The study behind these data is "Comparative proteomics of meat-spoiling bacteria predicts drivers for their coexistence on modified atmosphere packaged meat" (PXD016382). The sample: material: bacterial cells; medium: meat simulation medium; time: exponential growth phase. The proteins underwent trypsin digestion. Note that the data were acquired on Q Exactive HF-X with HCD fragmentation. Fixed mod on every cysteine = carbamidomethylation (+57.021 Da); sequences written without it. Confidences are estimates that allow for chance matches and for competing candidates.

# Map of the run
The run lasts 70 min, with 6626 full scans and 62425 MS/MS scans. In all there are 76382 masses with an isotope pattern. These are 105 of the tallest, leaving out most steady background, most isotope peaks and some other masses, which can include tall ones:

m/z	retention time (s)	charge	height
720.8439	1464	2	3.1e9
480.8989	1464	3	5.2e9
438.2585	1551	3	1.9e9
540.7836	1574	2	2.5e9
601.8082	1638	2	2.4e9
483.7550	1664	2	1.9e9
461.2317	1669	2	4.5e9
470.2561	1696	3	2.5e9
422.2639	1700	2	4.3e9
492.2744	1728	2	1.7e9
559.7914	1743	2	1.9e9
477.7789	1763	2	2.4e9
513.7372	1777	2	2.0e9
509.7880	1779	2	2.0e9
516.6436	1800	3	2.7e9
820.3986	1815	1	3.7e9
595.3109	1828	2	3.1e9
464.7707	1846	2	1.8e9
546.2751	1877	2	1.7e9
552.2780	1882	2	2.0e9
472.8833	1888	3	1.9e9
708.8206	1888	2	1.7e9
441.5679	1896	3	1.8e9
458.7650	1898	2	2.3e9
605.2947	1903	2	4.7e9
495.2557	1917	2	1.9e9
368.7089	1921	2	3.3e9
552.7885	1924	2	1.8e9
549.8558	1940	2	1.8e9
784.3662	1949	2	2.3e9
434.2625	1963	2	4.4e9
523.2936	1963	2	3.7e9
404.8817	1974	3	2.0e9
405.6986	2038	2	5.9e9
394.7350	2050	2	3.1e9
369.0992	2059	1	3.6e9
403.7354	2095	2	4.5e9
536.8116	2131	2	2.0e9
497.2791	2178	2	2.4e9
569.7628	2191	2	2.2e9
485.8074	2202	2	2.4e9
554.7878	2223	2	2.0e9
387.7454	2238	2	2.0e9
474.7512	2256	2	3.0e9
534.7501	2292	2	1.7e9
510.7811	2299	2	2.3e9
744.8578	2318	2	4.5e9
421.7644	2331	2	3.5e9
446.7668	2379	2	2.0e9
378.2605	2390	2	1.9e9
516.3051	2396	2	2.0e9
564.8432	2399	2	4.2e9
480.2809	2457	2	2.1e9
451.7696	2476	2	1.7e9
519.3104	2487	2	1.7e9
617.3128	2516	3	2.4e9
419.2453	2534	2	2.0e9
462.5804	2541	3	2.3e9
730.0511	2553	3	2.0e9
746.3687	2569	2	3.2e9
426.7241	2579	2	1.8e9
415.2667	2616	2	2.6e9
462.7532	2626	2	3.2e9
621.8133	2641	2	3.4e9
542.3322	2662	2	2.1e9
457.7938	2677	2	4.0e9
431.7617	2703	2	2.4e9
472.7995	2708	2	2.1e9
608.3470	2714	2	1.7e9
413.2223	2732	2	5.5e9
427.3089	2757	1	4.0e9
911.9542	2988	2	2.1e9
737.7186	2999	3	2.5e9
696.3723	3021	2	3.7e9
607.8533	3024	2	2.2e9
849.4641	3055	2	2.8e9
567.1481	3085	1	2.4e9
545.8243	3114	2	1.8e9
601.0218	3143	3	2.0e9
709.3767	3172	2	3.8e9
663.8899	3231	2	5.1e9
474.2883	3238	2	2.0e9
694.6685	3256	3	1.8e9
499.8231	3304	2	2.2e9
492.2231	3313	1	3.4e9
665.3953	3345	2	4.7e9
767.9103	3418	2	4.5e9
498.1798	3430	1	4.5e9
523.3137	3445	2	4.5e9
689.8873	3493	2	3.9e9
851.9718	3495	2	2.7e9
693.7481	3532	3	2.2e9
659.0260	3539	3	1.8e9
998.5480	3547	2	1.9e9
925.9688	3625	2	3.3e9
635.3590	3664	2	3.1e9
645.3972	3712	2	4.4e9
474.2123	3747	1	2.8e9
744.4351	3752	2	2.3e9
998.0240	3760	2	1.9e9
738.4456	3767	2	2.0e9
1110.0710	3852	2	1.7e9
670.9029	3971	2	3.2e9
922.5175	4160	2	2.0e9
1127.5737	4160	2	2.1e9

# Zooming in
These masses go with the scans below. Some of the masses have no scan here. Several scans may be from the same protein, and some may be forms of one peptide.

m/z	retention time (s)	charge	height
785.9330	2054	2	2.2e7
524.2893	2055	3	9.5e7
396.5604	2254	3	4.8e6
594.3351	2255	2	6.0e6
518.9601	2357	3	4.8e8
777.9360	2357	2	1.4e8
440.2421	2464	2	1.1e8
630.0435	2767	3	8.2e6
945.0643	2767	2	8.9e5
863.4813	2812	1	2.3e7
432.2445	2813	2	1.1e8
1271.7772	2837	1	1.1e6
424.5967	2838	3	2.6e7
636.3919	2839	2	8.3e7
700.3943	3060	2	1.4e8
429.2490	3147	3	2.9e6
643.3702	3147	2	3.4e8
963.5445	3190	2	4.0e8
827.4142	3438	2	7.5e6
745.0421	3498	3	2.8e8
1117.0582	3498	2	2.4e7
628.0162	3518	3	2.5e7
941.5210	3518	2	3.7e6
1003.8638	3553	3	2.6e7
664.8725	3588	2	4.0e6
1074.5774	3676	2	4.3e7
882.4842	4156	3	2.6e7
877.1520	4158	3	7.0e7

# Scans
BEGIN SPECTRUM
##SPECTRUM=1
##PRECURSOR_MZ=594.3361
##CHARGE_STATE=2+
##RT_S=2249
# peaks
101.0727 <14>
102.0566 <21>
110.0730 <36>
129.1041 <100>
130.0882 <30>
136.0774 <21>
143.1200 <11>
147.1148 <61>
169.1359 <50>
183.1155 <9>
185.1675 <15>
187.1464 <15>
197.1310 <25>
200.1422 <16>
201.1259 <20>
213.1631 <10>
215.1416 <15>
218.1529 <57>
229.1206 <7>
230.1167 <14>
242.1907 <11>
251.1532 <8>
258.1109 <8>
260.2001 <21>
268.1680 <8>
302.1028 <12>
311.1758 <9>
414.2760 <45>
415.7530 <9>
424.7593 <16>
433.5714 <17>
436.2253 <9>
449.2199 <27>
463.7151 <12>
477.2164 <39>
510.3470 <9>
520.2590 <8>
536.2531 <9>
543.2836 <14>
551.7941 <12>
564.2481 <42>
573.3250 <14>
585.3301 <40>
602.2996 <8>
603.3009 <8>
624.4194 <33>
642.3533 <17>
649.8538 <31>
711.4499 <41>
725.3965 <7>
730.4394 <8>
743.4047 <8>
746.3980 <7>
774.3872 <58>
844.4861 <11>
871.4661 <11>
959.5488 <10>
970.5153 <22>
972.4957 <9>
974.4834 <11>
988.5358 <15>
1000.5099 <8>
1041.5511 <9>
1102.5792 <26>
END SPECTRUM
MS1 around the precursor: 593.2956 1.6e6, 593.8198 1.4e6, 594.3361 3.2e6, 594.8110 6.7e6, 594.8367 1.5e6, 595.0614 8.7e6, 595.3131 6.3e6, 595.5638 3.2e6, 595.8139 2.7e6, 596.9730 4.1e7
Call: [Gln->pyro-Glu]-QDLHSPLPVAK
Assignment confidence: fairly high, 90%
Peaks accounted for: y1-H2O at 129.10; y1 at 147.11; b7 at 774.39; y2 at 218.15; internal PV-CO at 169.14; y4 at 414.28; b5 at 564.25; y7 at 711.45; precursor-H2O²⁺ at 585.33; b4 at 477.22; Imm-H at 110.07; y6 at 624.42; y1-NH3 at 130.09; a4 at 449.22; internal PV at 197.13; b9 at 970.52; y2-NH3 at 201.13; y2-H2O at 200.14; y8²⁺ at 424.76; Imm-Q at 101.07; b8²⁺ at 436.23; a5 at 536.25; b10 at 1041.55; y8-H2O²⁺ at 415.75; internal LH at 251.15; internal PVA at 268.17; a7 at 746.40; internal DL at 229.12

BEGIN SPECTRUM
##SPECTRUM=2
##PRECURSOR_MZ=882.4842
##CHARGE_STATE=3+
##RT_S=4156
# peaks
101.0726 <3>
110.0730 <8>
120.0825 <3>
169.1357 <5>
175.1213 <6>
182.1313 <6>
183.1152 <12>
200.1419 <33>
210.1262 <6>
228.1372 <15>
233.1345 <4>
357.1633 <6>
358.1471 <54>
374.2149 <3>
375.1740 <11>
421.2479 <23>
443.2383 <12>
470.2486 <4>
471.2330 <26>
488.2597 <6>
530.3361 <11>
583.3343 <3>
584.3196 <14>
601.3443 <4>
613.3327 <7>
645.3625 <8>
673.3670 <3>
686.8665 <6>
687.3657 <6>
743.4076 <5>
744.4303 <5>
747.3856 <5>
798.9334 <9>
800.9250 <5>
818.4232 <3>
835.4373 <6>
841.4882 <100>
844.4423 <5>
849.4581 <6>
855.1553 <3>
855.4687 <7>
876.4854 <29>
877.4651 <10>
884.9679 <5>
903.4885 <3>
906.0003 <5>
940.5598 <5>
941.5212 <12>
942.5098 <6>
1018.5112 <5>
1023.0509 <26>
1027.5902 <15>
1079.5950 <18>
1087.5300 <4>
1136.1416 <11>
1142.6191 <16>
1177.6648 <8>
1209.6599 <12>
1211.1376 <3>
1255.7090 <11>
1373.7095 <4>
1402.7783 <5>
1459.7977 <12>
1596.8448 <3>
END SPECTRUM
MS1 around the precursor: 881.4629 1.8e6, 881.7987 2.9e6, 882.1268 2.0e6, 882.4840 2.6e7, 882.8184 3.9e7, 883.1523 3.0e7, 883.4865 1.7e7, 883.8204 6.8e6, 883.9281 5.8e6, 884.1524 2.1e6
Call: QVM[Oxidation]ILYALTHGFLDSVPVDEILR
Assignment confidence: high, 99%
Peaks accounted for: y7 at 841.49; b3-NH3 at 358.15; a2 at 200.14; precursor-H2O³⁺ at 876.49; b4-NH3 at 471.23; y18²⁺ at 1023.05; y7²⁺ at 421.25; y19²⁺ at 1079.60; y10 at 1142.62; y9 at 1027.59; b2 at 228.14; b5-NH3 at 584.32; y13 at 1459.80; y17²⁺ at 941.52; y21²⁺ at 1209.66; y4 at 530.34; b3 at 375.17; y11 at 1255.71; y20²⁺ at 1136.14; y14²⁺ at 798.93; Imm-H at 110.07; y5 at 645.36; b11-H2O²⁺ at 613.33; b2-H2O at 210.13; b17-H2O²⁺ at 942.51; b4 at 488.26; y15²⁺ at 849.46; b3-H2O at 357.16; y1 at 175.12; b12-H2O²⁺ 13C at 687.37; b12-H2O²⁺ at 686.87; y8 at 940.56; b15-H2O²⁺ at 844.44; b14-H2O²⁺ at 800.93; y16²⁺ at 906.00; y12 at 1402.78; y6 at 744.43; b13-H2O²⁺ at 743.41; b6-NH3 at 747.39; b5 at 601.34; b12-NH3 at 1373.71; b4-H2O at 470.25; b5-H2O at 583.33; y14 at 1596.84; a1 at 101.07; internal M[Oxidation]IL at 374.21; Imm-F at 120.08; b7-NH3 at 818.42

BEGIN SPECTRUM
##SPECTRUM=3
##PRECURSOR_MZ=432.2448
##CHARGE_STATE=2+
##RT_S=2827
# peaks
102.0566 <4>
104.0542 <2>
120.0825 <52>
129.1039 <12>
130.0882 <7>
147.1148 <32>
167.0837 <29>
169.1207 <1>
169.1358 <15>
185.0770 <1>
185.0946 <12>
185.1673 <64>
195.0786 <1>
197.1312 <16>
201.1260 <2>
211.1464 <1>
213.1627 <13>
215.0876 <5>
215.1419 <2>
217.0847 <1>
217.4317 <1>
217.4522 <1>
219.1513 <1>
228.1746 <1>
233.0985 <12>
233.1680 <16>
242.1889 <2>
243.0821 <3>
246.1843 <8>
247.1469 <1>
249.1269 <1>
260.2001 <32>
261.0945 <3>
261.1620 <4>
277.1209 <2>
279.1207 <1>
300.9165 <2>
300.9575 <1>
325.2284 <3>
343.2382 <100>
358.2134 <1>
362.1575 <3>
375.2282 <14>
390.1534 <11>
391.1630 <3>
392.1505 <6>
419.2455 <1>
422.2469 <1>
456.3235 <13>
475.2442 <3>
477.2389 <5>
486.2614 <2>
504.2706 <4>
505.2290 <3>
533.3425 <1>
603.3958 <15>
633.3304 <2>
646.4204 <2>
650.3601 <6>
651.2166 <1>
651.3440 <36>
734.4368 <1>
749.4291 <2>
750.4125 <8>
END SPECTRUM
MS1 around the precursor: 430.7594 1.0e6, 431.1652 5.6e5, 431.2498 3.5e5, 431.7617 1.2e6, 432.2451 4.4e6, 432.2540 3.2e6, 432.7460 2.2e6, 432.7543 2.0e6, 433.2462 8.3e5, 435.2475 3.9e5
Call: EMFIPVK
Assignment confidence: high, 99%
Peaks accounted for: y3 at 343.24; Imm-F at 120.08; y1 at 147.11; internal FI-CO at 233.17; internal PV at 197.13; y5 at 603.40; internal PV-CO at 169.14; y4 at 456.32; y1-H2O at 129.10; a2 at 233.10; b3-H2O at 390.15; y2 at 246.18; y1-NH3 at 130.09; a1 at 102.06; internal FI at 261.16; b2-H2O at 243.08; b2 at 261.09; y3-H2O at 325.23; Imm-M at 104.05; y6 at 734.44; internal IP at 211.15; internal MF at 279.12; y2-H2O at 228.17

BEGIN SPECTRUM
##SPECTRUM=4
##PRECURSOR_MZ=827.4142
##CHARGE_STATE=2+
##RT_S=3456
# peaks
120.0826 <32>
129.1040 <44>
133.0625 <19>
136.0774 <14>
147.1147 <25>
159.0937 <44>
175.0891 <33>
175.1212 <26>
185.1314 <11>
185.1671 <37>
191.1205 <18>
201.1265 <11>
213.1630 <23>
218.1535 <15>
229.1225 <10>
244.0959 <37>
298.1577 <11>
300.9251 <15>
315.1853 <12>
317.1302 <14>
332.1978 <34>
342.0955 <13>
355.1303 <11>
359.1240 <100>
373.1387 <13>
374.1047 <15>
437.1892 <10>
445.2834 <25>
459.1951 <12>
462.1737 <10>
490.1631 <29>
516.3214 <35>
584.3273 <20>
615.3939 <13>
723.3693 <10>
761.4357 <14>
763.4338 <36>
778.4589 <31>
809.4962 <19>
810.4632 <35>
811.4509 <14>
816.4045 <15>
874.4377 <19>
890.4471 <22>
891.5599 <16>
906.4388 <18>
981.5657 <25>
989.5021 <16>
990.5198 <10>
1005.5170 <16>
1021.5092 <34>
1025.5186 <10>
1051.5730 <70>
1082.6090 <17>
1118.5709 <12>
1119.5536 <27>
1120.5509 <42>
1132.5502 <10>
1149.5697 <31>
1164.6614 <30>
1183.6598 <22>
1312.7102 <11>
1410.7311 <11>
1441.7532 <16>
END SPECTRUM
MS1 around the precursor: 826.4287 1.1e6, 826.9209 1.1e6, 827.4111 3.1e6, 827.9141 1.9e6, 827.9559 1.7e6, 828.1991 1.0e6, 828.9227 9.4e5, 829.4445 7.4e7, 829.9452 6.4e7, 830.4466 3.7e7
Call: DQDMICIYVAIGQK
Assignment confidence: high, 99%
Peaks accounted for: b3 at 359.12; y9 at 1051.57; y1-H2O at 129.10; b2 at 244.10; y5 at 516.32; y3 at 332.20; y7 at 778.46; y10 at 1164.66; b4 at 490.16; y1 at 147.11; y4 at 445.28; y7-NH3 at 761.44; Imm-Y at 136.08; y6 at 615.39; b3-NH3 at 342.10; y12 at 1410.73; internal CIY at 437.19; a4 at 462.17
Probably mixed in: LVEETTGLNLYFVR/2 at m/z 827.46, with y1 at 175.12; b2 at 213.16; y4 at 584.33; y8 at 981.57; y9 at 1082.61; y10 at 1183.66; y11 at 1312.71; y12 at 1441.75

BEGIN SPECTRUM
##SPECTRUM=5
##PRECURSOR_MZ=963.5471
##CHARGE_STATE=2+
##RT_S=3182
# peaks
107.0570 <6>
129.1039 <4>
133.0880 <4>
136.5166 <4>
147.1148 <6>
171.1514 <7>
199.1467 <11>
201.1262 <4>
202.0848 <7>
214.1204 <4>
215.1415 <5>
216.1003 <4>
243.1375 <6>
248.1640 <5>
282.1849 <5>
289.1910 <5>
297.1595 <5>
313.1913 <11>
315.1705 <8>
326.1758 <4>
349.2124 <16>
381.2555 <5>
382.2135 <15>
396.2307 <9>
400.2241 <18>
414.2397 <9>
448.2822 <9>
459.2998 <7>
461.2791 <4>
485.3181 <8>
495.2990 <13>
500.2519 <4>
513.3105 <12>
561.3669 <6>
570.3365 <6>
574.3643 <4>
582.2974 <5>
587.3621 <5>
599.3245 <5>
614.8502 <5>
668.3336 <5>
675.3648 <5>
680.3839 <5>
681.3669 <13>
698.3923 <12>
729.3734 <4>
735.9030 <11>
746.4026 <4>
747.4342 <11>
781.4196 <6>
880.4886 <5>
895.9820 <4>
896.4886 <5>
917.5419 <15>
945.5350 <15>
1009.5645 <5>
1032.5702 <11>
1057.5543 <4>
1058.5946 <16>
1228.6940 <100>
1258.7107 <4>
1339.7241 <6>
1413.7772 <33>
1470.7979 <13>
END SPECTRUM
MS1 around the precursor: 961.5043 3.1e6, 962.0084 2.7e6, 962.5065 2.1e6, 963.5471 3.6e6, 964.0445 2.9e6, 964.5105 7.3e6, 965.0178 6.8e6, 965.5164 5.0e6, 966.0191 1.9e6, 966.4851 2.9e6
Call: VVNSLGQPVDGLGEIVTTK
Assignment confidence: high, 99%
Peaks accounted for: y12 at 1228.69; y14 at 1413.78; b4 at 400.22; y3 at 349.21; y9 at 917.54; b4-H2O at 382.21; b5-H2O at 495.30; b7-NH3 at 681.37; b5 at 513.31; b7 at 698.39; y10 at 1032.57; b3 at 313.19; y7 at 747.43; b2 at 199.15; internal VNSL at 414.24; y4 at 448.28; internal LGQP at 396.23; a5 at 485.32; internal NSL at 315.17; a2 at 171.15; internal NS at 202.08; y5 at 561.37; y1 at 147.11; b6 at 570.34; y13-NH3 at 1339.72; y2 at 248.16; b7-H2O at 680.38; internal NSL-H2O at 297.16; y12²⁺ at 614.85; y1-H2O at 129.10; internal VN at 214.12; internal SL at 201.13
Probably mixed in: ELTNPDSLGDAQILSGVAK/2 at m/z 964.51, with b2 at 243.14; y5 at 461.28; y6 at 574.36; y11 at 1058.59; y13 at 1258.71; y15 at 1470.80

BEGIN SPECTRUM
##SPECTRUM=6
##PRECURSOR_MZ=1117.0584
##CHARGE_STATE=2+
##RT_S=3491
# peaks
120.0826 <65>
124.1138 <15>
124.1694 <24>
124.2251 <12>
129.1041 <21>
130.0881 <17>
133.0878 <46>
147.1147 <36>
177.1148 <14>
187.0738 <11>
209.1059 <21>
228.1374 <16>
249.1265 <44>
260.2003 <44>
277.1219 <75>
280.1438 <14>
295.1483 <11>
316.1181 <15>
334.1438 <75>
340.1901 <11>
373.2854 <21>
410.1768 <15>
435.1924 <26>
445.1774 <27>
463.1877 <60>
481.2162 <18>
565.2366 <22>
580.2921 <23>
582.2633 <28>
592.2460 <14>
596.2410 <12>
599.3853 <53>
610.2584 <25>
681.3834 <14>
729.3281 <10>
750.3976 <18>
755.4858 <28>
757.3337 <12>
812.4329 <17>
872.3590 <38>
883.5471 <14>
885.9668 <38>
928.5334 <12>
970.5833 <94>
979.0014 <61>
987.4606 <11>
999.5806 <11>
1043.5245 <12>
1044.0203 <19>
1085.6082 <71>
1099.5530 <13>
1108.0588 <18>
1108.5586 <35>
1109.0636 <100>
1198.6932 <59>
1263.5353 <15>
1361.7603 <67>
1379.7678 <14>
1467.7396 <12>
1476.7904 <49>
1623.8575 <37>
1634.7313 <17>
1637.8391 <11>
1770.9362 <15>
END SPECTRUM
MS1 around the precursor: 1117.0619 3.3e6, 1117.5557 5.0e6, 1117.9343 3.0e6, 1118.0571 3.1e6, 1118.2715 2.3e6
Call: FEGEFFDYLDSQRPEILK
Assignment confidence: high, 99%
Peaks accounted for: y8 at 970.58; b3 at 334.14; b2 at 277.12; y9 at 1085.61; y11 at 1361.76; Imm-F at 120.08; y16²⁺ at 979.00; b4 at 463.19; y10 at 1198.69; y5 at 599.39; y12 at 1476.79; a2 at 249.13; y2 at 260.20; b7 at 872.36; y14²⁺ at 885.97; y13 at 1623.86; y1 at 147.11; precursor-H2O²⁺ 13C at 1108.56; y6 at 755.49; a5 at 582.26; b4-H2O at 445.18; a4 at 435.19; b5 at 610.26; y3 at 373.29; y1-H2O at 129.10; y17²⁺ 13C at 1044.02; precursor-H2O²⁺ at 1108.06; internal GEFF at 481.22; y13²⁺ at 812.43; b13 at 1634.73; y1-NH3 at 130.09; y14 at 1770.94; b10 at 1263.54; internal FFD at 410.18; internal EGE at 316.12; y7 at 883.55; b5-H2O at 592.25; y11²⁺ at 681.38; y17²⁺ at 1043.52; b6 at 757.33; internal EG at 187.07; internal PEI at 340.19; internal FF at 295.15; b16²⁺ at 987.46

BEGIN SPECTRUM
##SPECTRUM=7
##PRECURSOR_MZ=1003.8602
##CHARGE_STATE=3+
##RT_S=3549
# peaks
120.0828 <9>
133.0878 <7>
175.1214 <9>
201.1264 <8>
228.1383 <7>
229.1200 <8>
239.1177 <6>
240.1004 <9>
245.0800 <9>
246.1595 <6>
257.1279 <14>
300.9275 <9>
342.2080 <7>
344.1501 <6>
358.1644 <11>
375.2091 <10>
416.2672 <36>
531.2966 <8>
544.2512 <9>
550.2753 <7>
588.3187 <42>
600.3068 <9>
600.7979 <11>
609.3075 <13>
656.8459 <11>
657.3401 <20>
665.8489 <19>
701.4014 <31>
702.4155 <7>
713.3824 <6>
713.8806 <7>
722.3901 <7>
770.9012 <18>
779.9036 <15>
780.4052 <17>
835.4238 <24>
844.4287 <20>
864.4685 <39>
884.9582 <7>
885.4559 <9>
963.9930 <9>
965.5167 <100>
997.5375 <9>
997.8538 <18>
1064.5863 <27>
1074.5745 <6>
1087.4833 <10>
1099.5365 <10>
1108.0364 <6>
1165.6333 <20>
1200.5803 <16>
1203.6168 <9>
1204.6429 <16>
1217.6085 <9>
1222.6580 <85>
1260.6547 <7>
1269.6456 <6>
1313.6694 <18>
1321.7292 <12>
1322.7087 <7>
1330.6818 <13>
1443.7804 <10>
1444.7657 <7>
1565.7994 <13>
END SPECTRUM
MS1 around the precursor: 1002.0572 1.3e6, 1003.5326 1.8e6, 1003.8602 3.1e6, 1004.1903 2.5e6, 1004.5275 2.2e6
Call: QQVEGYRNELLIDEVGTVTYIGDGIAR as its M+1 isotope
Assignment confidence: high, 99%
Peaks accounted for: y9 at 965.52; y12 at 1222.66; y6 at 588.32; y8 at 864.47; y4 at 416.27; y7 at 701.40; y10 at 1064.59; b14-H2O²⁺ at 835.42; b14²⁺ at 844.43; y11 at 1165.63; b11-NH3²⁺ at 657.34; b11²⁺ at 665.85; b11-NH3 at 1313.67; precursor-NH3³⁺ at 997.85; b13-H2O²⁺ at 770.90; b13²⁺ 13C at 780.41; b10-NH3 at 1200.58; y12-H2O at 1204.64; b13²⁺ at 779.90; b2 at 257.13; b10²⁺ at 609.31; y15 at 1565.80; b11 at 1330.68; y13 at 1321.73; b10-NH3²⁺ at 600.80; b11-H2O²⁺ at 656.85; internal IDE at 358.16; b12 at 1443.78; b17-H2O²⁺ at 963.99; b9-NH3²⁺ at 544.25; internal DE at 245.08; b15-NH3²⁺ at 885.46; y1 at 175.12; b2-NH3 at 240.10; b10-H2O²⁺ at 600.31; b10 at 1217.61; internal VE at 229.12; internal TV at 201.13; y5 at 531.30; internal LID at 342.21; b12-NH3²⁺ at 713.88; internal QV at 228.14; b15-H2O²⁺ at 884.96; b12²⁺ at 722.39; internal DEV at 344.15; b12-H2O²⁺ at 713.38; b2-H2O at 239.12; y2 at 246.16; y20²⁺ at 1074.57

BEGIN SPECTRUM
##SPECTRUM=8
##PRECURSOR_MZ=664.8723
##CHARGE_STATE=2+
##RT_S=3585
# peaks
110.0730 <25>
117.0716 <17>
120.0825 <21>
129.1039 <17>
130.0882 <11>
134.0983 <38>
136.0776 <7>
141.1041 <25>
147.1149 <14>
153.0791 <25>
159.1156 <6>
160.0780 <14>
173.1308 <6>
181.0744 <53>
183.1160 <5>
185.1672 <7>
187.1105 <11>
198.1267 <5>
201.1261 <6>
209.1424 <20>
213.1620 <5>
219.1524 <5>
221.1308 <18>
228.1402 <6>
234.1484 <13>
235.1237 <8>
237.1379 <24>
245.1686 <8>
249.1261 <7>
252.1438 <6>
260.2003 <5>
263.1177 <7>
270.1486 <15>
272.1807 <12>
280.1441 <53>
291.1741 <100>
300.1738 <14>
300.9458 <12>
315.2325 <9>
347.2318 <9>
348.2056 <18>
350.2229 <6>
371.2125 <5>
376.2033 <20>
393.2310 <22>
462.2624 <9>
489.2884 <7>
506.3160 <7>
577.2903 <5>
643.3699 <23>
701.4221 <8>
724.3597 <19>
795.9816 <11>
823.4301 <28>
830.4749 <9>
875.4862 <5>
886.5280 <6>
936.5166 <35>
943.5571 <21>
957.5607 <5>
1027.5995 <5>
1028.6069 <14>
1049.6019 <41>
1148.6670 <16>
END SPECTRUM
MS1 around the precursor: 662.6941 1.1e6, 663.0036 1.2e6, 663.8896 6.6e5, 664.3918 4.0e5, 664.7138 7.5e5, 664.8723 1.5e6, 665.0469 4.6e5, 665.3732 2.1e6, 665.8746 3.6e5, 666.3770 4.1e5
Call: [Carbamyl]-HVLIVFDDLSK
Assignment confidence: fairly high, 90%
Peaks accounted for: b2 at 280.14; b1 at 181.07; y9 at 1049.60; y8 at 936.52; y7 at 823.43; a1 at 153.08; Imm-H at 110.07; b3 at 393.23; Imm-F at 120.08; y6 at 724.36; y1-H2O at 129.10; y10 at 1148.67; y1 at 147.11; y2 at 234.15; y1-NH3 at 130.09; y4 at 462.26; y3 at 347.23; b4 at 506.32; internal VL-CO at 185.17; internal LS at 201.13; internal LS-CO at 173.13; y5 at 577.29; internal LS-H2O at 183.12; internal VL at 213.16

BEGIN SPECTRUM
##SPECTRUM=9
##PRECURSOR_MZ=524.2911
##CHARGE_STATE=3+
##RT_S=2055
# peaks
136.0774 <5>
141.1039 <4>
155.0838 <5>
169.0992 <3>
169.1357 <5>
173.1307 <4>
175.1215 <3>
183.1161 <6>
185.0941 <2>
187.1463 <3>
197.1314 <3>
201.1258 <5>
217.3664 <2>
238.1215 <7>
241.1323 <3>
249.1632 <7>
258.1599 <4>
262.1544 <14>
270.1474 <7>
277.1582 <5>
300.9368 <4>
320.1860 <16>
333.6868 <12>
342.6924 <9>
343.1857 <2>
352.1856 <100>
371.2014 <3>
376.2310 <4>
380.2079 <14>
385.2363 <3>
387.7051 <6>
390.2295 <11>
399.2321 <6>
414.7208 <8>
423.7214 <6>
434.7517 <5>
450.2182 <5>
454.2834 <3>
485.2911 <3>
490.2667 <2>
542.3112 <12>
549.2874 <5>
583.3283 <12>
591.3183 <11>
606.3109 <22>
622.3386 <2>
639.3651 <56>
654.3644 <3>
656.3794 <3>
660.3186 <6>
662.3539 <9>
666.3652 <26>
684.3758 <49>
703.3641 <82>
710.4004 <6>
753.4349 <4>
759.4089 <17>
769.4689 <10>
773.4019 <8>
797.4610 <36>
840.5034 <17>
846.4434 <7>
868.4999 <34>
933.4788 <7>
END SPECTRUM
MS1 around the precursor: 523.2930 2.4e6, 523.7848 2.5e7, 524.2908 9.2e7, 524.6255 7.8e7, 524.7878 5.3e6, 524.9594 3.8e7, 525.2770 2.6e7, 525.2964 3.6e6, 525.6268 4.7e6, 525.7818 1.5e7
Call: TRPVETLAPGVM[Oxidation]QR
Assignment confidence: high, 99%
Peaks accounted for: y6²⁺ at 352.19; y6 at 703.36; y6-CH4SO at 639.37; b6 at 684.38; b7 at 797.46; b8 at 868.50; b6-H2O at 666.37; y5 at 606.31; a8 at 840.50; y6-CH4SO²⁺ at 320.19; b5 at 583.33; y5-CH4SO at 542.31; b6-H2O²⁺ at 333.69; b7-H2O²⁺ at 390.23; a7 at 769.47; b6²⁺ at 342.69; y7-CH4SO at 710.40; b7²⁺ at 399.23; y7²⁺ at 387.71; internal PG at 155.08; y3 at 450.22; y4 at 549.29; internal PV-CO at 169.14; b8²⁺ at 434.75; b2 at 258.16; internal AP-CO at 141.10; a6 at 656.38; y1 at 175.12; y4-CH4SO at 485.29; b4 at 454.28; b2-NH3 at 241.13; internal PV at 197.13; internal AP at 169.10

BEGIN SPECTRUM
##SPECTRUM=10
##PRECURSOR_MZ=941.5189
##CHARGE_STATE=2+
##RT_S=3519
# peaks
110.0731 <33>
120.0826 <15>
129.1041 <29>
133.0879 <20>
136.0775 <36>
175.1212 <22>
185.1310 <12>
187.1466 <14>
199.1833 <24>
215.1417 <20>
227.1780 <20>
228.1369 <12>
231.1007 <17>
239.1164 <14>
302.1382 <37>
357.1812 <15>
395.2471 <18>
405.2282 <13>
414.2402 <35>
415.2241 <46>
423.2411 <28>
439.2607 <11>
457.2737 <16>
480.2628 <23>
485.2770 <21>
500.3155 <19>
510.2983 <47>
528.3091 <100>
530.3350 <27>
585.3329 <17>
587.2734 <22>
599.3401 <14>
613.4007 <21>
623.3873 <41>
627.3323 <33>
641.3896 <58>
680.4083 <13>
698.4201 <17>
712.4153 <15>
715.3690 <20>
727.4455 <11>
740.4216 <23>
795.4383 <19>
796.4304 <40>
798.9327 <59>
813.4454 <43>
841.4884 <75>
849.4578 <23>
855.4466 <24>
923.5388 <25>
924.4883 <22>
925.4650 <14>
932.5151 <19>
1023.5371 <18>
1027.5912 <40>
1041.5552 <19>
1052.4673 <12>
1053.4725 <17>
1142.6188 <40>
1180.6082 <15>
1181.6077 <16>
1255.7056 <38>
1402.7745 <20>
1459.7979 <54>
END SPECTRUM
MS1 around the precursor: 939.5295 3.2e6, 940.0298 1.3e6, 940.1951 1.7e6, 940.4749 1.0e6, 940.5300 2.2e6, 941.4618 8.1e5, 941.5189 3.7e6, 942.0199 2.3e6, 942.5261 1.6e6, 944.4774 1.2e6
Against scan 2, the neutral mass is about 763.41 Da lighter. Recurring here: scan 2's y7, y9, y10, y11, y12, y13, y14²⁺ and y15²⁺.
Call: ALTHGFLDSVPVDEILR
Assignment confidence: high, 99%
Peaks accounted for: y7 at 841.49; y14²⁺ at 798.93; y13 at 1459.80; internal LDSV at 415.22; y9 at 1027.59; y10 at 1142.62; y11 at 1255.71; internal DSV at 302.14; Imm-H at 110.07; b6 at 627.33; b4 at 423.24; y4 at 530.34; y8-NH3 at 923.54; b8 at 855.45; b7 at 740.42; y15²⁺ at 849.46; b5 at 480.26; y1 at 175.12; y12 at 1402.77; precursor-H2O²⁺ at 932.52; b10 at 1041.56; b10-H2O at 1023.54; a4 at 395.25; Imm-F at 120.08; a6 at 599.34; b4-H2O at 405.23; b2 at 185.13

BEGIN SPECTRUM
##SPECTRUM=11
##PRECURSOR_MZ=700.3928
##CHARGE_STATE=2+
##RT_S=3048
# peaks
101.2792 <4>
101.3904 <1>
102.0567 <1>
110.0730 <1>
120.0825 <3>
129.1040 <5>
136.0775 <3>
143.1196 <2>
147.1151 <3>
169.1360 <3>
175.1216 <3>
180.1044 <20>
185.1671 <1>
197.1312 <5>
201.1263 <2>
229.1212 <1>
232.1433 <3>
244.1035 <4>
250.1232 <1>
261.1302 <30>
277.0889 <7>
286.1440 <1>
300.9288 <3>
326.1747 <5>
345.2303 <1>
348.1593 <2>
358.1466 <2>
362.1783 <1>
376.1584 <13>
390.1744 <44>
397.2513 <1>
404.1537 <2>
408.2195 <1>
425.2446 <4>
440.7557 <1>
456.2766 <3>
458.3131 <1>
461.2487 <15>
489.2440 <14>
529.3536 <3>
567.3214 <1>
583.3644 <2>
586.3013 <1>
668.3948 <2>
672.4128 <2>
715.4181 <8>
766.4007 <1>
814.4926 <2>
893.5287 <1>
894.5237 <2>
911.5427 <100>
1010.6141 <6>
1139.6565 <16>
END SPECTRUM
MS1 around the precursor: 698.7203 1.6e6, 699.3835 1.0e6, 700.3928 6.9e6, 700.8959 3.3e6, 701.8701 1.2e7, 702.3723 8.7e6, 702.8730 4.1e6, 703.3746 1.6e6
Call: IM[Oxidation]EVPVGEALIGR
Assignment confidence: high, 99%
Peaks accounted for: y9 at 911.54; b3 at 390.17; b2 at 261.13; y11 at 1139.66; a4 at 461.25; b4 at 489.24; internal M[Oxidation]EV at 376.16; y7 at 715.42; internal M[Oxidation]E at 277.09; y10 at 1010.61; b2-CH4SO at 197.13; b3-CH4SO at 326.17; b4-CH4SO at 425.24; y5 at 529.35; y2 at 232.14; y9²⁺ at 456.28; y1 at 175.12; y8 at 814.49; precursor-CH4SO²⁺ at 668.39; internal M[Oxidation]EV-H2O at 358.15; internal EV-CO at 201.13; y9-NH3 at 894.52; y3 at 345.23; a3 at 362.18; y9-H2O at 893.53; internal EV at 229.12; internal PVGEAL at 567.32; b5 at 586.30; Imm-E at 102.06; y4 at 458.31; internal VGE at 286.14

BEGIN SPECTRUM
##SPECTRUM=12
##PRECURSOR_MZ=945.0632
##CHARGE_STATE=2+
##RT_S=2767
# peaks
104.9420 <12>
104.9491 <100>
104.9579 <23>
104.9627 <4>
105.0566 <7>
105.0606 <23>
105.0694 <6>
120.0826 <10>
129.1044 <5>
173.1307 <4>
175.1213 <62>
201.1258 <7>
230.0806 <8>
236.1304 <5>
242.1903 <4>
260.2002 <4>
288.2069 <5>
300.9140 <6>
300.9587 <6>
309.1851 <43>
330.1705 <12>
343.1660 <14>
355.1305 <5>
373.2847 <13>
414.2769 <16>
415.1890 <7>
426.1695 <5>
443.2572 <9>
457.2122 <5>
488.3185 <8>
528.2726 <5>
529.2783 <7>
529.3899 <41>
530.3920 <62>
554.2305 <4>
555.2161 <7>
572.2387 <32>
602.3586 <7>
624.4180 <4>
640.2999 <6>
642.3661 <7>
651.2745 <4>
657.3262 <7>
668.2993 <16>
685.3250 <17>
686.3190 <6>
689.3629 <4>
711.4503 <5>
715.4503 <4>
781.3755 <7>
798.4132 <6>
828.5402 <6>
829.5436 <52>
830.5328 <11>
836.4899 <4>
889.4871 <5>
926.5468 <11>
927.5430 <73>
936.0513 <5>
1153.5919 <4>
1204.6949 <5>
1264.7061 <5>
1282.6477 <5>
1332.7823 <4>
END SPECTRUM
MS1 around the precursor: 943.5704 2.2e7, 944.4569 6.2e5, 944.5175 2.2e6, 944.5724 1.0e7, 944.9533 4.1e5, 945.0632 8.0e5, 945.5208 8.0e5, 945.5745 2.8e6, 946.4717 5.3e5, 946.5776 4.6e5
Call: TVEILKQDLHSPLPVAK as its M+1 isotope
Assignment confidence: medium, 75%
Peaks accounted for: y4 at 414.28; b3 at 330.17; b4 at 443.26; b2 at 201.13; y11 at 1204.69; y1-H2O at 129.10; precursor-NH3²⁺ at 936.05; b11 at 1264.71; y7 at 711.45; y12 at 1332.78; a2 at 173.13; y6 at 624.42

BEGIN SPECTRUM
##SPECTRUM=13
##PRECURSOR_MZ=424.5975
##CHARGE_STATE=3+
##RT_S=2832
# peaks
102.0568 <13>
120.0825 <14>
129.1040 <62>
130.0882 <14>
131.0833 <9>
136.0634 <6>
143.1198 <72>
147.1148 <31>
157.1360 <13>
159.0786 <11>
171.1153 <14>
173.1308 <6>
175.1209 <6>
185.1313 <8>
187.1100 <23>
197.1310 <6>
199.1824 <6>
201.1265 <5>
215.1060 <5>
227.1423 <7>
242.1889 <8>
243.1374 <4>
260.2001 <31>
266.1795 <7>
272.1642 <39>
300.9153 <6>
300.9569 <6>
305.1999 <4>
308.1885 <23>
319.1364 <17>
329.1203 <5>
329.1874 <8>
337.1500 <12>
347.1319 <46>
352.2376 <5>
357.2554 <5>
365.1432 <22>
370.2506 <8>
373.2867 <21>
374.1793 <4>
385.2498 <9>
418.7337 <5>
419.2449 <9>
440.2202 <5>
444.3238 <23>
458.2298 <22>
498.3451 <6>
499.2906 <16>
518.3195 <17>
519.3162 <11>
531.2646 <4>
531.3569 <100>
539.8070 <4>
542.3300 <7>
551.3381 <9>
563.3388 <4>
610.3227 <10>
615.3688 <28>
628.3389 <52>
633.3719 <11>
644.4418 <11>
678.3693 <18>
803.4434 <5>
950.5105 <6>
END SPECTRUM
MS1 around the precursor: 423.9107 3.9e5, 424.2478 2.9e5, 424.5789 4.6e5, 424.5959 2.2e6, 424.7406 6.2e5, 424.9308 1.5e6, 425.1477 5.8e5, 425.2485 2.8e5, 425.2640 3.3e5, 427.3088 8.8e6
Call: GIKAEEISALIK
Assignment confidence: high, 99%
Peaks accounted for: y5 at 531.36; a2 at 143.12; y1-H2O at 129.10; b6 at 628.34; internal ISA at 272.16; y2 at 260.20; y1 at 147.11; y4 at 444.32; internal KAEE at 458.23; y3 at 373.29; b5 at 499.29; b2 at 171.12; y1-NH3 at 130.09; Imm-E at 102.06; internal AL-CO at 157.14; y6 at 644.44; internal SA at 159.08; b6-H2O at 610.32; y10²⁺ at 551.34; internal SA-CO at 131.08; internal ISAL at 385.25; y2-H2O at 242.19; internal AL at 185.13; b4 at 370.25; internal KAE at 329.19; y10-H2O²⁺ at 542.33; y5²⁺ at 266.18; internal IS-CO at 173.13; internal IS at 201.13; b4-H2O at 352.24; internal EI at 243.14; b11²⁺ at 563.34

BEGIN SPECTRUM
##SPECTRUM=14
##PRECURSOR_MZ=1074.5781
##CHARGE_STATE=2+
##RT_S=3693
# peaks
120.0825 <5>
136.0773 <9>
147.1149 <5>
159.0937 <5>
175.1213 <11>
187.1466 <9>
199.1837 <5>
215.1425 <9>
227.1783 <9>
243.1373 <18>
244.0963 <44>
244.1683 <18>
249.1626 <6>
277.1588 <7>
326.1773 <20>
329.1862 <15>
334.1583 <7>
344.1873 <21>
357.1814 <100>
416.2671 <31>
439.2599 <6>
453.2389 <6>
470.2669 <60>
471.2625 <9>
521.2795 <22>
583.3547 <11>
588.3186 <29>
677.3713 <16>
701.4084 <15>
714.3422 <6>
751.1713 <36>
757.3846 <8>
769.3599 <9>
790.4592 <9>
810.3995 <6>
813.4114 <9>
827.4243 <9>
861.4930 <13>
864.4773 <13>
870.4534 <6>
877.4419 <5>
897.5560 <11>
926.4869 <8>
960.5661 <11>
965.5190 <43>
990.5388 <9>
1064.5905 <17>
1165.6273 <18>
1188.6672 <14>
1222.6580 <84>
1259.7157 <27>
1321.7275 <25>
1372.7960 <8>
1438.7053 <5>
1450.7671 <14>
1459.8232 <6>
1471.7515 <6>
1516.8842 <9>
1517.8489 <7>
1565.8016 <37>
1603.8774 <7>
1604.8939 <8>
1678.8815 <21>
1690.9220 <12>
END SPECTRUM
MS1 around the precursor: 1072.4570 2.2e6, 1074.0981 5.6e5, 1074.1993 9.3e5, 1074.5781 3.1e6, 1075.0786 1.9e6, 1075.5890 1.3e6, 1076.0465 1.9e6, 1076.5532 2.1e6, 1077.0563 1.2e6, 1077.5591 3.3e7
Call: NELLIDEVGTVTYIGDGIAR
Assignment confidence: high, 99%
Peaks accounted for: b3 at 357.18; y12 at 1222.66; b4 at 470.27; b2 at 244.10; y9 at 965.52; y15 at 1565.80; y4 at 416.27; y6 at 588.32; y13 at 1321.73; y16 at 1678.88; internal EL at 243.14; y11 at 1165.63; y10 at 1064.59; a3 at 329.19; y7 at 701.41; y14 at 1450.77; y8 at 864.48; b5 at 583.35; y1 at 175.12; b7 at 827.42; internal LL at 227.18; internal EL-CO at 215.14; Imm-Y at 136.08; b8 at 926.49; internal YI at 277.16; b4-NH3 at 453.24; internal YI-CO at 249.16; b7-NH3 at 810.40; internal LL-CO at 199.18

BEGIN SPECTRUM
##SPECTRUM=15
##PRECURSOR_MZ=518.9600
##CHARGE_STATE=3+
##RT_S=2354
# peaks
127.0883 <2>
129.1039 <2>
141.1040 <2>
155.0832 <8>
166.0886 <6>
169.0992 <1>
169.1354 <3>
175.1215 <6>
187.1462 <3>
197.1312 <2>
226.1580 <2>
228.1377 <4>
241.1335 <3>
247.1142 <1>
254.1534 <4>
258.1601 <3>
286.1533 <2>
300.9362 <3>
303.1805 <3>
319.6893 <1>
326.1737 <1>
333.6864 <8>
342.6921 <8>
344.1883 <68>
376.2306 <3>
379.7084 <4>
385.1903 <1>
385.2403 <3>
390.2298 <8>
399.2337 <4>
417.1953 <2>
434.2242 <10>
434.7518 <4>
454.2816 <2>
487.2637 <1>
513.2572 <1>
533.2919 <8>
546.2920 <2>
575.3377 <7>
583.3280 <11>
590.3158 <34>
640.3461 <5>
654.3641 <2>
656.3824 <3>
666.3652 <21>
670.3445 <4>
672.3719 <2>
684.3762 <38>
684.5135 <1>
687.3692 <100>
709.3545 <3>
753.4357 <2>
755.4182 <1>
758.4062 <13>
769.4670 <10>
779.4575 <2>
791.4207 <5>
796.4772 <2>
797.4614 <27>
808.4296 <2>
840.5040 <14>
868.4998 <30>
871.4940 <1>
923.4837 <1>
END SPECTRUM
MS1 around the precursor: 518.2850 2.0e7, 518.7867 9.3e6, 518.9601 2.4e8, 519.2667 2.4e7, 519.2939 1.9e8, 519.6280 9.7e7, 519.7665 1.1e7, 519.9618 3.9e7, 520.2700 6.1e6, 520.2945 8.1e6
Against scan 9, this peptide measures about 15.99 Da lighter. Recurring here: that scan's b5, b6, b6²⁺, b7, b7²⁺, b8, b8²⁺ and y1. Shifted by that mass, divided by the ion's charge: that scan's y3 to 434.22, y4 to 533.29, y5 to 590.32, y6 to 687.37, y6²⁺ to 344.19.
Call: TRPVETLAPGVMQR
Assignment confidence: high, 99%
Peaks accounted for: y6 at 687.37; y6²⁺ at 344.19; b6 at 684.38; y5 at 590.32; b8 at 868.50; b7 at 797.46; b6-H2O at 666.37; a8 at 840.50; y7 at 758.41; b5 at 583.33; a7 at 769.47; y3 at 434.22; internal PG at 155.08; b6-H2O²⁺ at 333.69; y4 at 533.29; b7-H2O²⁺ at 390.23; b6²⁺ at 342.69; y1 at 175.12; y12-H2O²⁺ at 640.35; internal PGV at 254.15; b7²⁺ at 399.23; y6-NH3 at 670.34; y7²⁺ at 379.71; b8²⁺ at 434.75; internal PV-CO at 169.14; b2 at 258.16; y2 at 303.18; b2-NH3 at 241.13; a6 at 656.38; b4 at 454.28; y3-NH3 at 417.20; internal AP-CO at 141.10; y2-NH3 at 286.15; b7-H2O at 779.46; internal PG-CO at 127.09; internal PV at 197.13; y8 at 871.49; internal PVE at 326.17; internal AP at 169.10; internal PGVMQ at 513.26

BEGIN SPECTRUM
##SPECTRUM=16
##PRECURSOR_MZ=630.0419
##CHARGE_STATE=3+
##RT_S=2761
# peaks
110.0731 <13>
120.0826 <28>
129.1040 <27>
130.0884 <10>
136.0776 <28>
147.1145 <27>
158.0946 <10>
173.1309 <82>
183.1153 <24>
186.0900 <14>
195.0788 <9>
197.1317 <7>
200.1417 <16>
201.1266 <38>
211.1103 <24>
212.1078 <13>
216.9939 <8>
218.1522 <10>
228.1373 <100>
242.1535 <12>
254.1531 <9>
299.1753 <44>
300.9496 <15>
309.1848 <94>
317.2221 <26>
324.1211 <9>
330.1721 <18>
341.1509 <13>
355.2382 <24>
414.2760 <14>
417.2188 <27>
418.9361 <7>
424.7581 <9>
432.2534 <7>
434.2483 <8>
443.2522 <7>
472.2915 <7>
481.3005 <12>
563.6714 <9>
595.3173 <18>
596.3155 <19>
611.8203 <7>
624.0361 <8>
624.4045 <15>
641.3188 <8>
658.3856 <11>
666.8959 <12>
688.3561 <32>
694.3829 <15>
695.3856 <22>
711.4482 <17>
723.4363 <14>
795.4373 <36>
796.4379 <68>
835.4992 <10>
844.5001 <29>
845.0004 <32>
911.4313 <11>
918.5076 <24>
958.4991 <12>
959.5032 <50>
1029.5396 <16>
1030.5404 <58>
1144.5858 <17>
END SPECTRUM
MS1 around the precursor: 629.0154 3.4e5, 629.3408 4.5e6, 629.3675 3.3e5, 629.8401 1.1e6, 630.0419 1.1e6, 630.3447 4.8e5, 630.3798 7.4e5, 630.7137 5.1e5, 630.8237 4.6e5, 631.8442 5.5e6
Relative to scan 1, the neutral mass is about 700.45 Da heavier. Recurring here: that scan's y1, y2, y4, y7 and y8²⁺.
Call: TVEILKQDLHSPLPVAK
Assignment confidence: high, 99%
Peaks accounted for: a2 at 173.13; b2 at 201.13; y15²⁺ 13C at 845.00; y15²⁺ at 844.50; y1 at 147.11; y1-H2O at 129.10; y3 at 317.22; b2-H2O at 183.12; b3 at 330.17; y7 at 711.45; y2-H2O at 200.14; y13²⁺ at 723.44; y4 at 414.28; Imm-H at 110.07; y9²⁺ at 481.30; y12²⁺ at 666.90; y12-NH3²⁺ at 658.39; y2 at 218.15; y15-H2O²⁺ at 835.50; y1-NH3 at 130.09; y8²⁺ at 424.76; precursor-H2O³⁺ at 624.04; y9-H2O²⁺ at 472.29; b4 at 443.25

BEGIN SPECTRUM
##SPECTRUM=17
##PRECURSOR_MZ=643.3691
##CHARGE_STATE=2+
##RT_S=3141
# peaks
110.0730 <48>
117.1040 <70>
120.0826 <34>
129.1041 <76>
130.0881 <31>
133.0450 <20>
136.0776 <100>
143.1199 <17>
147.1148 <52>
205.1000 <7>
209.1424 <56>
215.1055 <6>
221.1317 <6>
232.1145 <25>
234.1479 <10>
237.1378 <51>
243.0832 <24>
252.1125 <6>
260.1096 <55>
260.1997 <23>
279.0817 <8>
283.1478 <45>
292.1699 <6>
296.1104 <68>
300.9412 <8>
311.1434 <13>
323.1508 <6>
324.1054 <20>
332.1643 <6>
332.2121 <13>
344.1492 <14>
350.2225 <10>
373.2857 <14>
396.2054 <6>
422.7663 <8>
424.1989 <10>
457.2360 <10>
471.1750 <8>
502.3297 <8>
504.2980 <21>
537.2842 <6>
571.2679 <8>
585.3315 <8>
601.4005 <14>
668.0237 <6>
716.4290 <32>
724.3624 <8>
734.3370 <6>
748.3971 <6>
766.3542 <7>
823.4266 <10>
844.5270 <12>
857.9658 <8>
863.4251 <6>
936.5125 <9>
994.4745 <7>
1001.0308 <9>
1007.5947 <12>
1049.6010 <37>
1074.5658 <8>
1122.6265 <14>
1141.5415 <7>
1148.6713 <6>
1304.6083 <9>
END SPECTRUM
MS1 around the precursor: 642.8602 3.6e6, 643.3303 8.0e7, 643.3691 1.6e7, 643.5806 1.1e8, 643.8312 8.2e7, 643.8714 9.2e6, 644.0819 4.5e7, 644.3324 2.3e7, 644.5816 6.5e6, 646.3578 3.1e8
Against scan 8, this peptide measures about 43.01 Da lighter. The peaks in common include scan 8's y1, y2, y6, y7, y8, y9 and y10. Moved by the same mass: scan 8's b2 to 237.14, b3 to 350.22.
Call: HVLIVFDDLSK
Assignment confidence: high, 99%
Peaks accounted for: y1-H2O at 129.10; a2 at 209.14; y1 at 147.11; b2 at 237.14; Imm-H at 110.07; y9 at 1049.60; Imm-F at 120.08; y1-NH3 at 130.09; internal DDL at 344.15; b3-H2O at 332.21; y2 at 234.15; b3 at 350.22; y7 at 823.43; y8 at 936.51; y6 at 724.36; y10 at 1148.67
Probably mixed in: VCYFTANHIDNIDYKDVELLK/4 at m/z 643.33, with b2 at 260.11; y2 at 260.20; y3 at 373.29; y4 at 502.33; y5 at 601.40; y6 at 716.43; y7 at 844.53; y8 at 1007.59; y9 at 1122.63

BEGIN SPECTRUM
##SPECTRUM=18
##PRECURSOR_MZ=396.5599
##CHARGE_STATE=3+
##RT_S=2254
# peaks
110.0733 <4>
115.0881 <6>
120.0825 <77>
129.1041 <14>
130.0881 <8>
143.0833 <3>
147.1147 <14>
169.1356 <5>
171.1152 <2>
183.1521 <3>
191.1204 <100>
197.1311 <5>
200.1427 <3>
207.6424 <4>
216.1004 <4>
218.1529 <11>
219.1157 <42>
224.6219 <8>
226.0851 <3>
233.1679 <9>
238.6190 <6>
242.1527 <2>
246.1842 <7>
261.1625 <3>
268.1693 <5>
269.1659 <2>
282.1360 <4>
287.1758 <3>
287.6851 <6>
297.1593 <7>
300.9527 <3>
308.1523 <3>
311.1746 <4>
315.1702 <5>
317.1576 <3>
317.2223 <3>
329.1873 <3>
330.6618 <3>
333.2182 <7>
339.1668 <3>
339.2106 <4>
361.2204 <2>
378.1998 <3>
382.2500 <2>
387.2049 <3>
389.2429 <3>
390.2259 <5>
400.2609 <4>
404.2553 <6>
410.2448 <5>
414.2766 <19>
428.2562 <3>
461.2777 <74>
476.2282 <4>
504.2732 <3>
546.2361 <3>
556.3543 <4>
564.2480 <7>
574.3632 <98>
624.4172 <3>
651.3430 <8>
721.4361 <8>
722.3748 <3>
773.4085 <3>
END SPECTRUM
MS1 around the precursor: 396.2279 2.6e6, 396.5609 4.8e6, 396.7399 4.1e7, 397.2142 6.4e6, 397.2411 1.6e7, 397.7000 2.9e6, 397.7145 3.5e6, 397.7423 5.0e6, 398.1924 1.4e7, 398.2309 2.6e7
The same neutral mass as scan 1, at another charge and at about the same time. The peaks in common include scan 1's b5, y1, y2, y4 and y6.
Call: [Gln->pyro-Glu]-QDLHSPLPVAK
Assignment confidence: fairly high, 90%
Peaks accounted for: y4 at 414.28; y1 at 147.11; y1-H2O at 129.10; y2 at 218.15; y1-NH3 at 130.09; b5 at 564.25; y4²⁺ at 207.64; Imm-H at 110.07; y6 at 624.42; b5-H2O at 546.24; y3 at 317.22; y2-H2O at 200.14

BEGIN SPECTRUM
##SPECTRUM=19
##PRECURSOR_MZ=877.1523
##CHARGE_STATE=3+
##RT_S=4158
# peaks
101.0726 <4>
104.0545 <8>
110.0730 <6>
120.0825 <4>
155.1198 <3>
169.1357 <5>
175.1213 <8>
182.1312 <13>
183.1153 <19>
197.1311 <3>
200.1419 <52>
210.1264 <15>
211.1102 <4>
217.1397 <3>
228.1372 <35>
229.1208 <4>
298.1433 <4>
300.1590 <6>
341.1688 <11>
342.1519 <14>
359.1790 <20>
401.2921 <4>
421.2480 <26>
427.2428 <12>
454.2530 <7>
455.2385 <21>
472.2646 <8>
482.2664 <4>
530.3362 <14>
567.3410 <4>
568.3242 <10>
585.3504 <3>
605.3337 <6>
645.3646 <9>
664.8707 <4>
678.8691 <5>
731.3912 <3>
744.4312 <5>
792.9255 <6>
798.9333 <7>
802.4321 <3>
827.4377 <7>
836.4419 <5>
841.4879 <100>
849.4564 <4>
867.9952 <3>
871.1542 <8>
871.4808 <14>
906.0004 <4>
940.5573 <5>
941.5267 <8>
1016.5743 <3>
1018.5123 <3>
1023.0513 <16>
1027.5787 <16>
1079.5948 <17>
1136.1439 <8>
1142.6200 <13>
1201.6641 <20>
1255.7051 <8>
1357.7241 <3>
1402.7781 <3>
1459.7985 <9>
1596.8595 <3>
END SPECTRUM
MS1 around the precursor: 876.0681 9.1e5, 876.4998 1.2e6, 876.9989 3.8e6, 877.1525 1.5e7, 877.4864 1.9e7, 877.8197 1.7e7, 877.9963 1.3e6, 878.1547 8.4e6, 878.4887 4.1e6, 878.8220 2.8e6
Compared with scan 2, the neutral mass is about 16.00 Da lighter. Shared peaks include that scan's y14, y14²⁺, y15²⁺, y16²⁺, y17²⁺, y18²⁺, y19²⁺ and y20²⁺. Moved by the same mass, divided by the ion's charge: that scan's b3 to 359.18, b4 to 472.26, b5 to 585.35, y21²⁺ to 1201.66.
Call: QVMILYALTHGFLDSVPVDEILR
Assignment confidence: high, 99%
Peaks accounted for: y7 at 841.49; a2 at 200.14; b2 at 228.14; y7²⁺ at 421.25; b4-NH3 at 455.24; y21²⁺ at 1201.66; b3 at 359.18; y19²⁺ at 1079.59; y18²⁺ at 1023.05; b2-H2O at 210.13; precursor-NH3³⁺ at 871.48; b3-NH3 at 342.15; y4 at 530.34; y10 at 1142.62; b3-H2O at 341.17; b5-NH3 at 568.32; y5 at 645.36; y13 at 1459.80; y17²⁺ at 941.53; b4 at 472.26; precursor-H2O³⁺ at 871.15; y11 at 1255.71; y20²⁺ at 1136.14; Imm-M at 104.05; y1 at 175.12; y14²⁺ at 798.93; b4-H2O at 454.25; b11-H2O²⁺ at 605.33; Imm-H at 110.07; b14-H2O²⁺ at 792.93; internal VP-CO at 169.14; y8 at 940.56; y6 at 744.43; b12-H2O²⁺ at 678.87; b15-H2O²⁺ at 836.44; b5-H2O at 567.34; b2-NH3 at 211.11; y15²⁺ at 849.46; y3 at 401.29; a1 at 101.07; Imm-F at 120.08; internal LD at 229.12; y16²⁺ at 906.00; y12 at 1402.78; b6-NH3 at 731.39; b7-NH3 at 802.43; internal VP at 197.13; y14 at 1596.86; b12-NH3 at 1357.72; b5 at 585.35

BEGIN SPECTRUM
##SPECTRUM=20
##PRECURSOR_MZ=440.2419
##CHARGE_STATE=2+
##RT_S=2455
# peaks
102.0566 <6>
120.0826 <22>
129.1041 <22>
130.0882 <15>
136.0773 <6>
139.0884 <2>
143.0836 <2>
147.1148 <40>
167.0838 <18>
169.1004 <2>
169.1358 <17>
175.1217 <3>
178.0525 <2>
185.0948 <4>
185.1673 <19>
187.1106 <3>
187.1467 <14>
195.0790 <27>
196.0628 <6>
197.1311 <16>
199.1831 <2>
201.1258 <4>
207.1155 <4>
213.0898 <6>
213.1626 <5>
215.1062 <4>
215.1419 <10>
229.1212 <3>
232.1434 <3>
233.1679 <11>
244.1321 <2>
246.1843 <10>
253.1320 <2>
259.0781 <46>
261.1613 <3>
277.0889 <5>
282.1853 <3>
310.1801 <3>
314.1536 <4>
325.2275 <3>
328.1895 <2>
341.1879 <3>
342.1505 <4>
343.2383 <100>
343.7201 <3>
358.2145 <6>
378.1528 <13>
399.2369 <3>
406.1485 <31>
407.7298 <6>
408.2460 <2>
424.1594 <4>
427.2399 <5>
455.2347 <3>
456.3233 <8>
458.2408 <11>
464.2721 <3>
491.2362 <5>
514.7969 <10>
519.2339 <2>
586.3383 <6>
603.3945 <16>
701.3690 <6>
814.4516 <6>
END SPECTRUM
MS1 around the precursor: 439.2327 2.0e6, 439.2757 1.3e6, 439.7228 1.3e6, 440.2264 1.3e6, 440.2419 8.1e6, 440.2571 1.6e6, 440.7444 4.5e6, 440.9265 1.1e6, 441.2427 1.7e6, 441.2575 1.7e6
Relative to scan 3, the neutral mass is about 15.99 Da heavier. Shared peaks include scan 3's y1, y2, y3, y4 and y5. Moved by the same mass: scan 3's b2 to 277.09.
Call: EM[Oxidation]FIPVK
Assignment confidence: high, 99%
Peaks accounted for: y3 at 343.24; b2-H2O at 259.08; y1 at 147.11; b3-H2O at 406.15; y1-H2O at 129.10; Imm-F at 120.08; internal PV-CO at 169.14; internal PV at 197.13; y5 at 603.39; y1-NH3 at 130.09; internal FI-CO at 233.17; y2 at 246.18; y4 at 456.32; b2-CH4SO at 213.09; internal FIP at 358.21; a1 at 102.06; b2 at 277.09; b3 at 424.16; y3-H2O at 325.23; internal FI at 261.16; b4-H2O at 519.23

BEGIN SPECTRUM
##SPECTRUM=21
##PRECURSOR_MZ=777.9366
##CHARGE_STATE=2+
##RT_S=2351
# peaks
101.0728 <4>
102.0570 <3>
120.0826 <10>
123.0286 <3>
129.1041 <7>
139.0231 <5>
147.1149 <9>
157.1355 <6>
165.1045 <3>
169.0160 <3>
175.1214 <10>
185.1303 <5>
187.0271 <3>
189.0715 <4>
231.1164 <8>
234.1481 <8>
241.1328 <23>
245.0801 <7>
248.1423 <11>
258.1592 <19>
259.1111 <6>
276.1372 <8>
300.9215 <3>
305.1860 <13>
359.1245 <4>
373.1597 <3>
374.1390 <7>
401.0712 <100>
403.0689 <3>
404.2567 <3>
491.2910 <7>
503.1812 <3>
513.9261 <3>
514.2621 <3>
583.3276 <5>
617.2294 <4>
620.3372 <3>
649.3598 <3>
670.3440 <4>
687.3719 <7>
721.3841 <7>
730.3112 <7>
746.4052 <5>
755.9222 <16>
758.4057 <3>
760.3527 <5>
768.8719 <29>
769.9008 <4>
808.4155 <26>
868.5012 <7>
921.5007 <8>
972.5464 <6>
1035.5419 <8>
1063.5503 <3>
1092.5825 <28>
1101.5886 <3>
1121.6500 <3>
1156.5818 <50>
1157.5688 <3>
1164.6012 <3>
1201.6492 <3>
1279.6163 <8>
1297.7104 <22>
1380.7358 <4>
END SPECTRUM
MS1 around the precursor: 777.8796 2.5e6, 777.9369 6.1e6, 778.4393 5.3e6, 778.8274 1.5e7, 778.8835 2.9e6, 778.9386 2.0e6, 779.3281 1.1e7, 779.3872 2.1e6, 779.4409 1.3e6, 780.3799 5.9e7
The same neutral mass as scan 15, at another charge and at about the same time. Shared peaks include scan 15's b2, b5, b8, y1, y6 and y7.
Call: TRPVETLAPGVMQR
Assignment confidence: high, 99%
Peaks accounted for: b2-NH3 at 241.13; y12 at 1297.71; b2 at 258.16; y1 at 175.12; b8 at 868.50; y6 at 687.37; y9 at 972.55; b5 at 583.33; Imm-Q at 101.07; b13 at 1380.74; y6-NH3 at 670.34; b11 at 1121.65; y12²⁺ at 649.36; y7 at 758.41; Imm-E at 102.06; y10 at 1101.59

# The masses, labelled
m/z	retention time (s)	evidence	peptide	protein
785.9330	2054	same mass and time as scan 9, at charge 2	TRPVETLAPGVM[Oxidation]QR	atpA
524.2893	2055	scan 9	TRPVETLAPGVM[Oxidation]QR	atpA
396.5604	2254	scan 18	[Gln->pyro-Glu]-QDLHSPLPVAK	atpA
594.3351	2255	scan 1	[Gln->pyro-Glu]-QDLHSPLPVAK	atpA
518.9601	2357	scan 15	TRPVETLAPGVMQR	atpA
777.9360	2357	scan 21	TRPVETLAPGVMQR	atpA
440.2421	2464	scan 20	EM[Oxidation]FIPVK	atpA
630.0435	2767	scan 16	TVEILKQDLHSPLPVAK	atpA
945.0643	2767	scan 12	TVEILKQDLHSPLPVAK as its M+1 isotope (uncertain)	atpA, if the peptide is right
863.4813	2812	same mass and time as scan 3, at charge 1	EMFIPVK	atpA
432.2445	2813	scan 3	EMFIPVK	atpA
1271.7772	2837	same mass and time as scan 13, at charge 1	GIKAEEISALIK	atpA
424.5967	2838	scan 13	GIKAEEISALIK	atpA
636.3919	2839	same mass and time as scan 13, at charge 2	GIKAEEISALIK	atpA
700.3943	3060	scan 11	IM[Oxidation]EVPVGEALIGR	atpA
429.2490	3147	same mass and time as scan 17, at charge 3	HVLIVFDDLSK	atpA
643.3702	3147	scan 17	HVLIVFDDLSK	atpA
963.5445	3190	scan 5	VVNSLGQPVDGLGEIVTTK	atpA
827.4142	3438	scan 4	DQDMICIYVAIGQK	atpA
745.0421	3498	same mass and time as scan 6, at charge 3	FEGEFFDYLDSQRPEILK	atpA
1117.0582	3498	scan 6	FEGEFFDYLDSQRPEILK	atpA
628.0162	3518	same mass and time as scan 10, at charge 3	ALTHGFLDSVPVDEILR	atpA
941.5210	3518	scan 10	ALTHGFLDSVPVDEILR	atpA
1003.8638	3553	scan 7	QQVEGYRNELLIDEVGTVTYIGDGIAR as its M+1 isotope	atpA
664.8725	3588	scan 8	[Carbamyl]-HVLIVFDDLSK	atpA
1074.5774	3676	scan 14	NELLIDEVGTVTYIGDGIAR	atpA
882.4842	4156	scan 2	QVM[Oxidation]ILYALTHGFLDSVPVDEILR	atpA
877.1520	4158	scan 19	QVMILYALTHGFLDSVPVDEILR	atpA

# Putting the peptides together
- Scans 1, 2, 3, 4, 5, 6, 7, 8, 9, 10, 11, 13, 14, 15, 16, 17, 18, 19, 20 and 21: 14 peptides of ATP synthase subunit alpha (atpA, A0AAW9K0G7). These scans cover residues 2-40, 94-139, 188-201, 255-265, 416-473 and 496-502 of its 505 residues. Scan 12 may belong here too.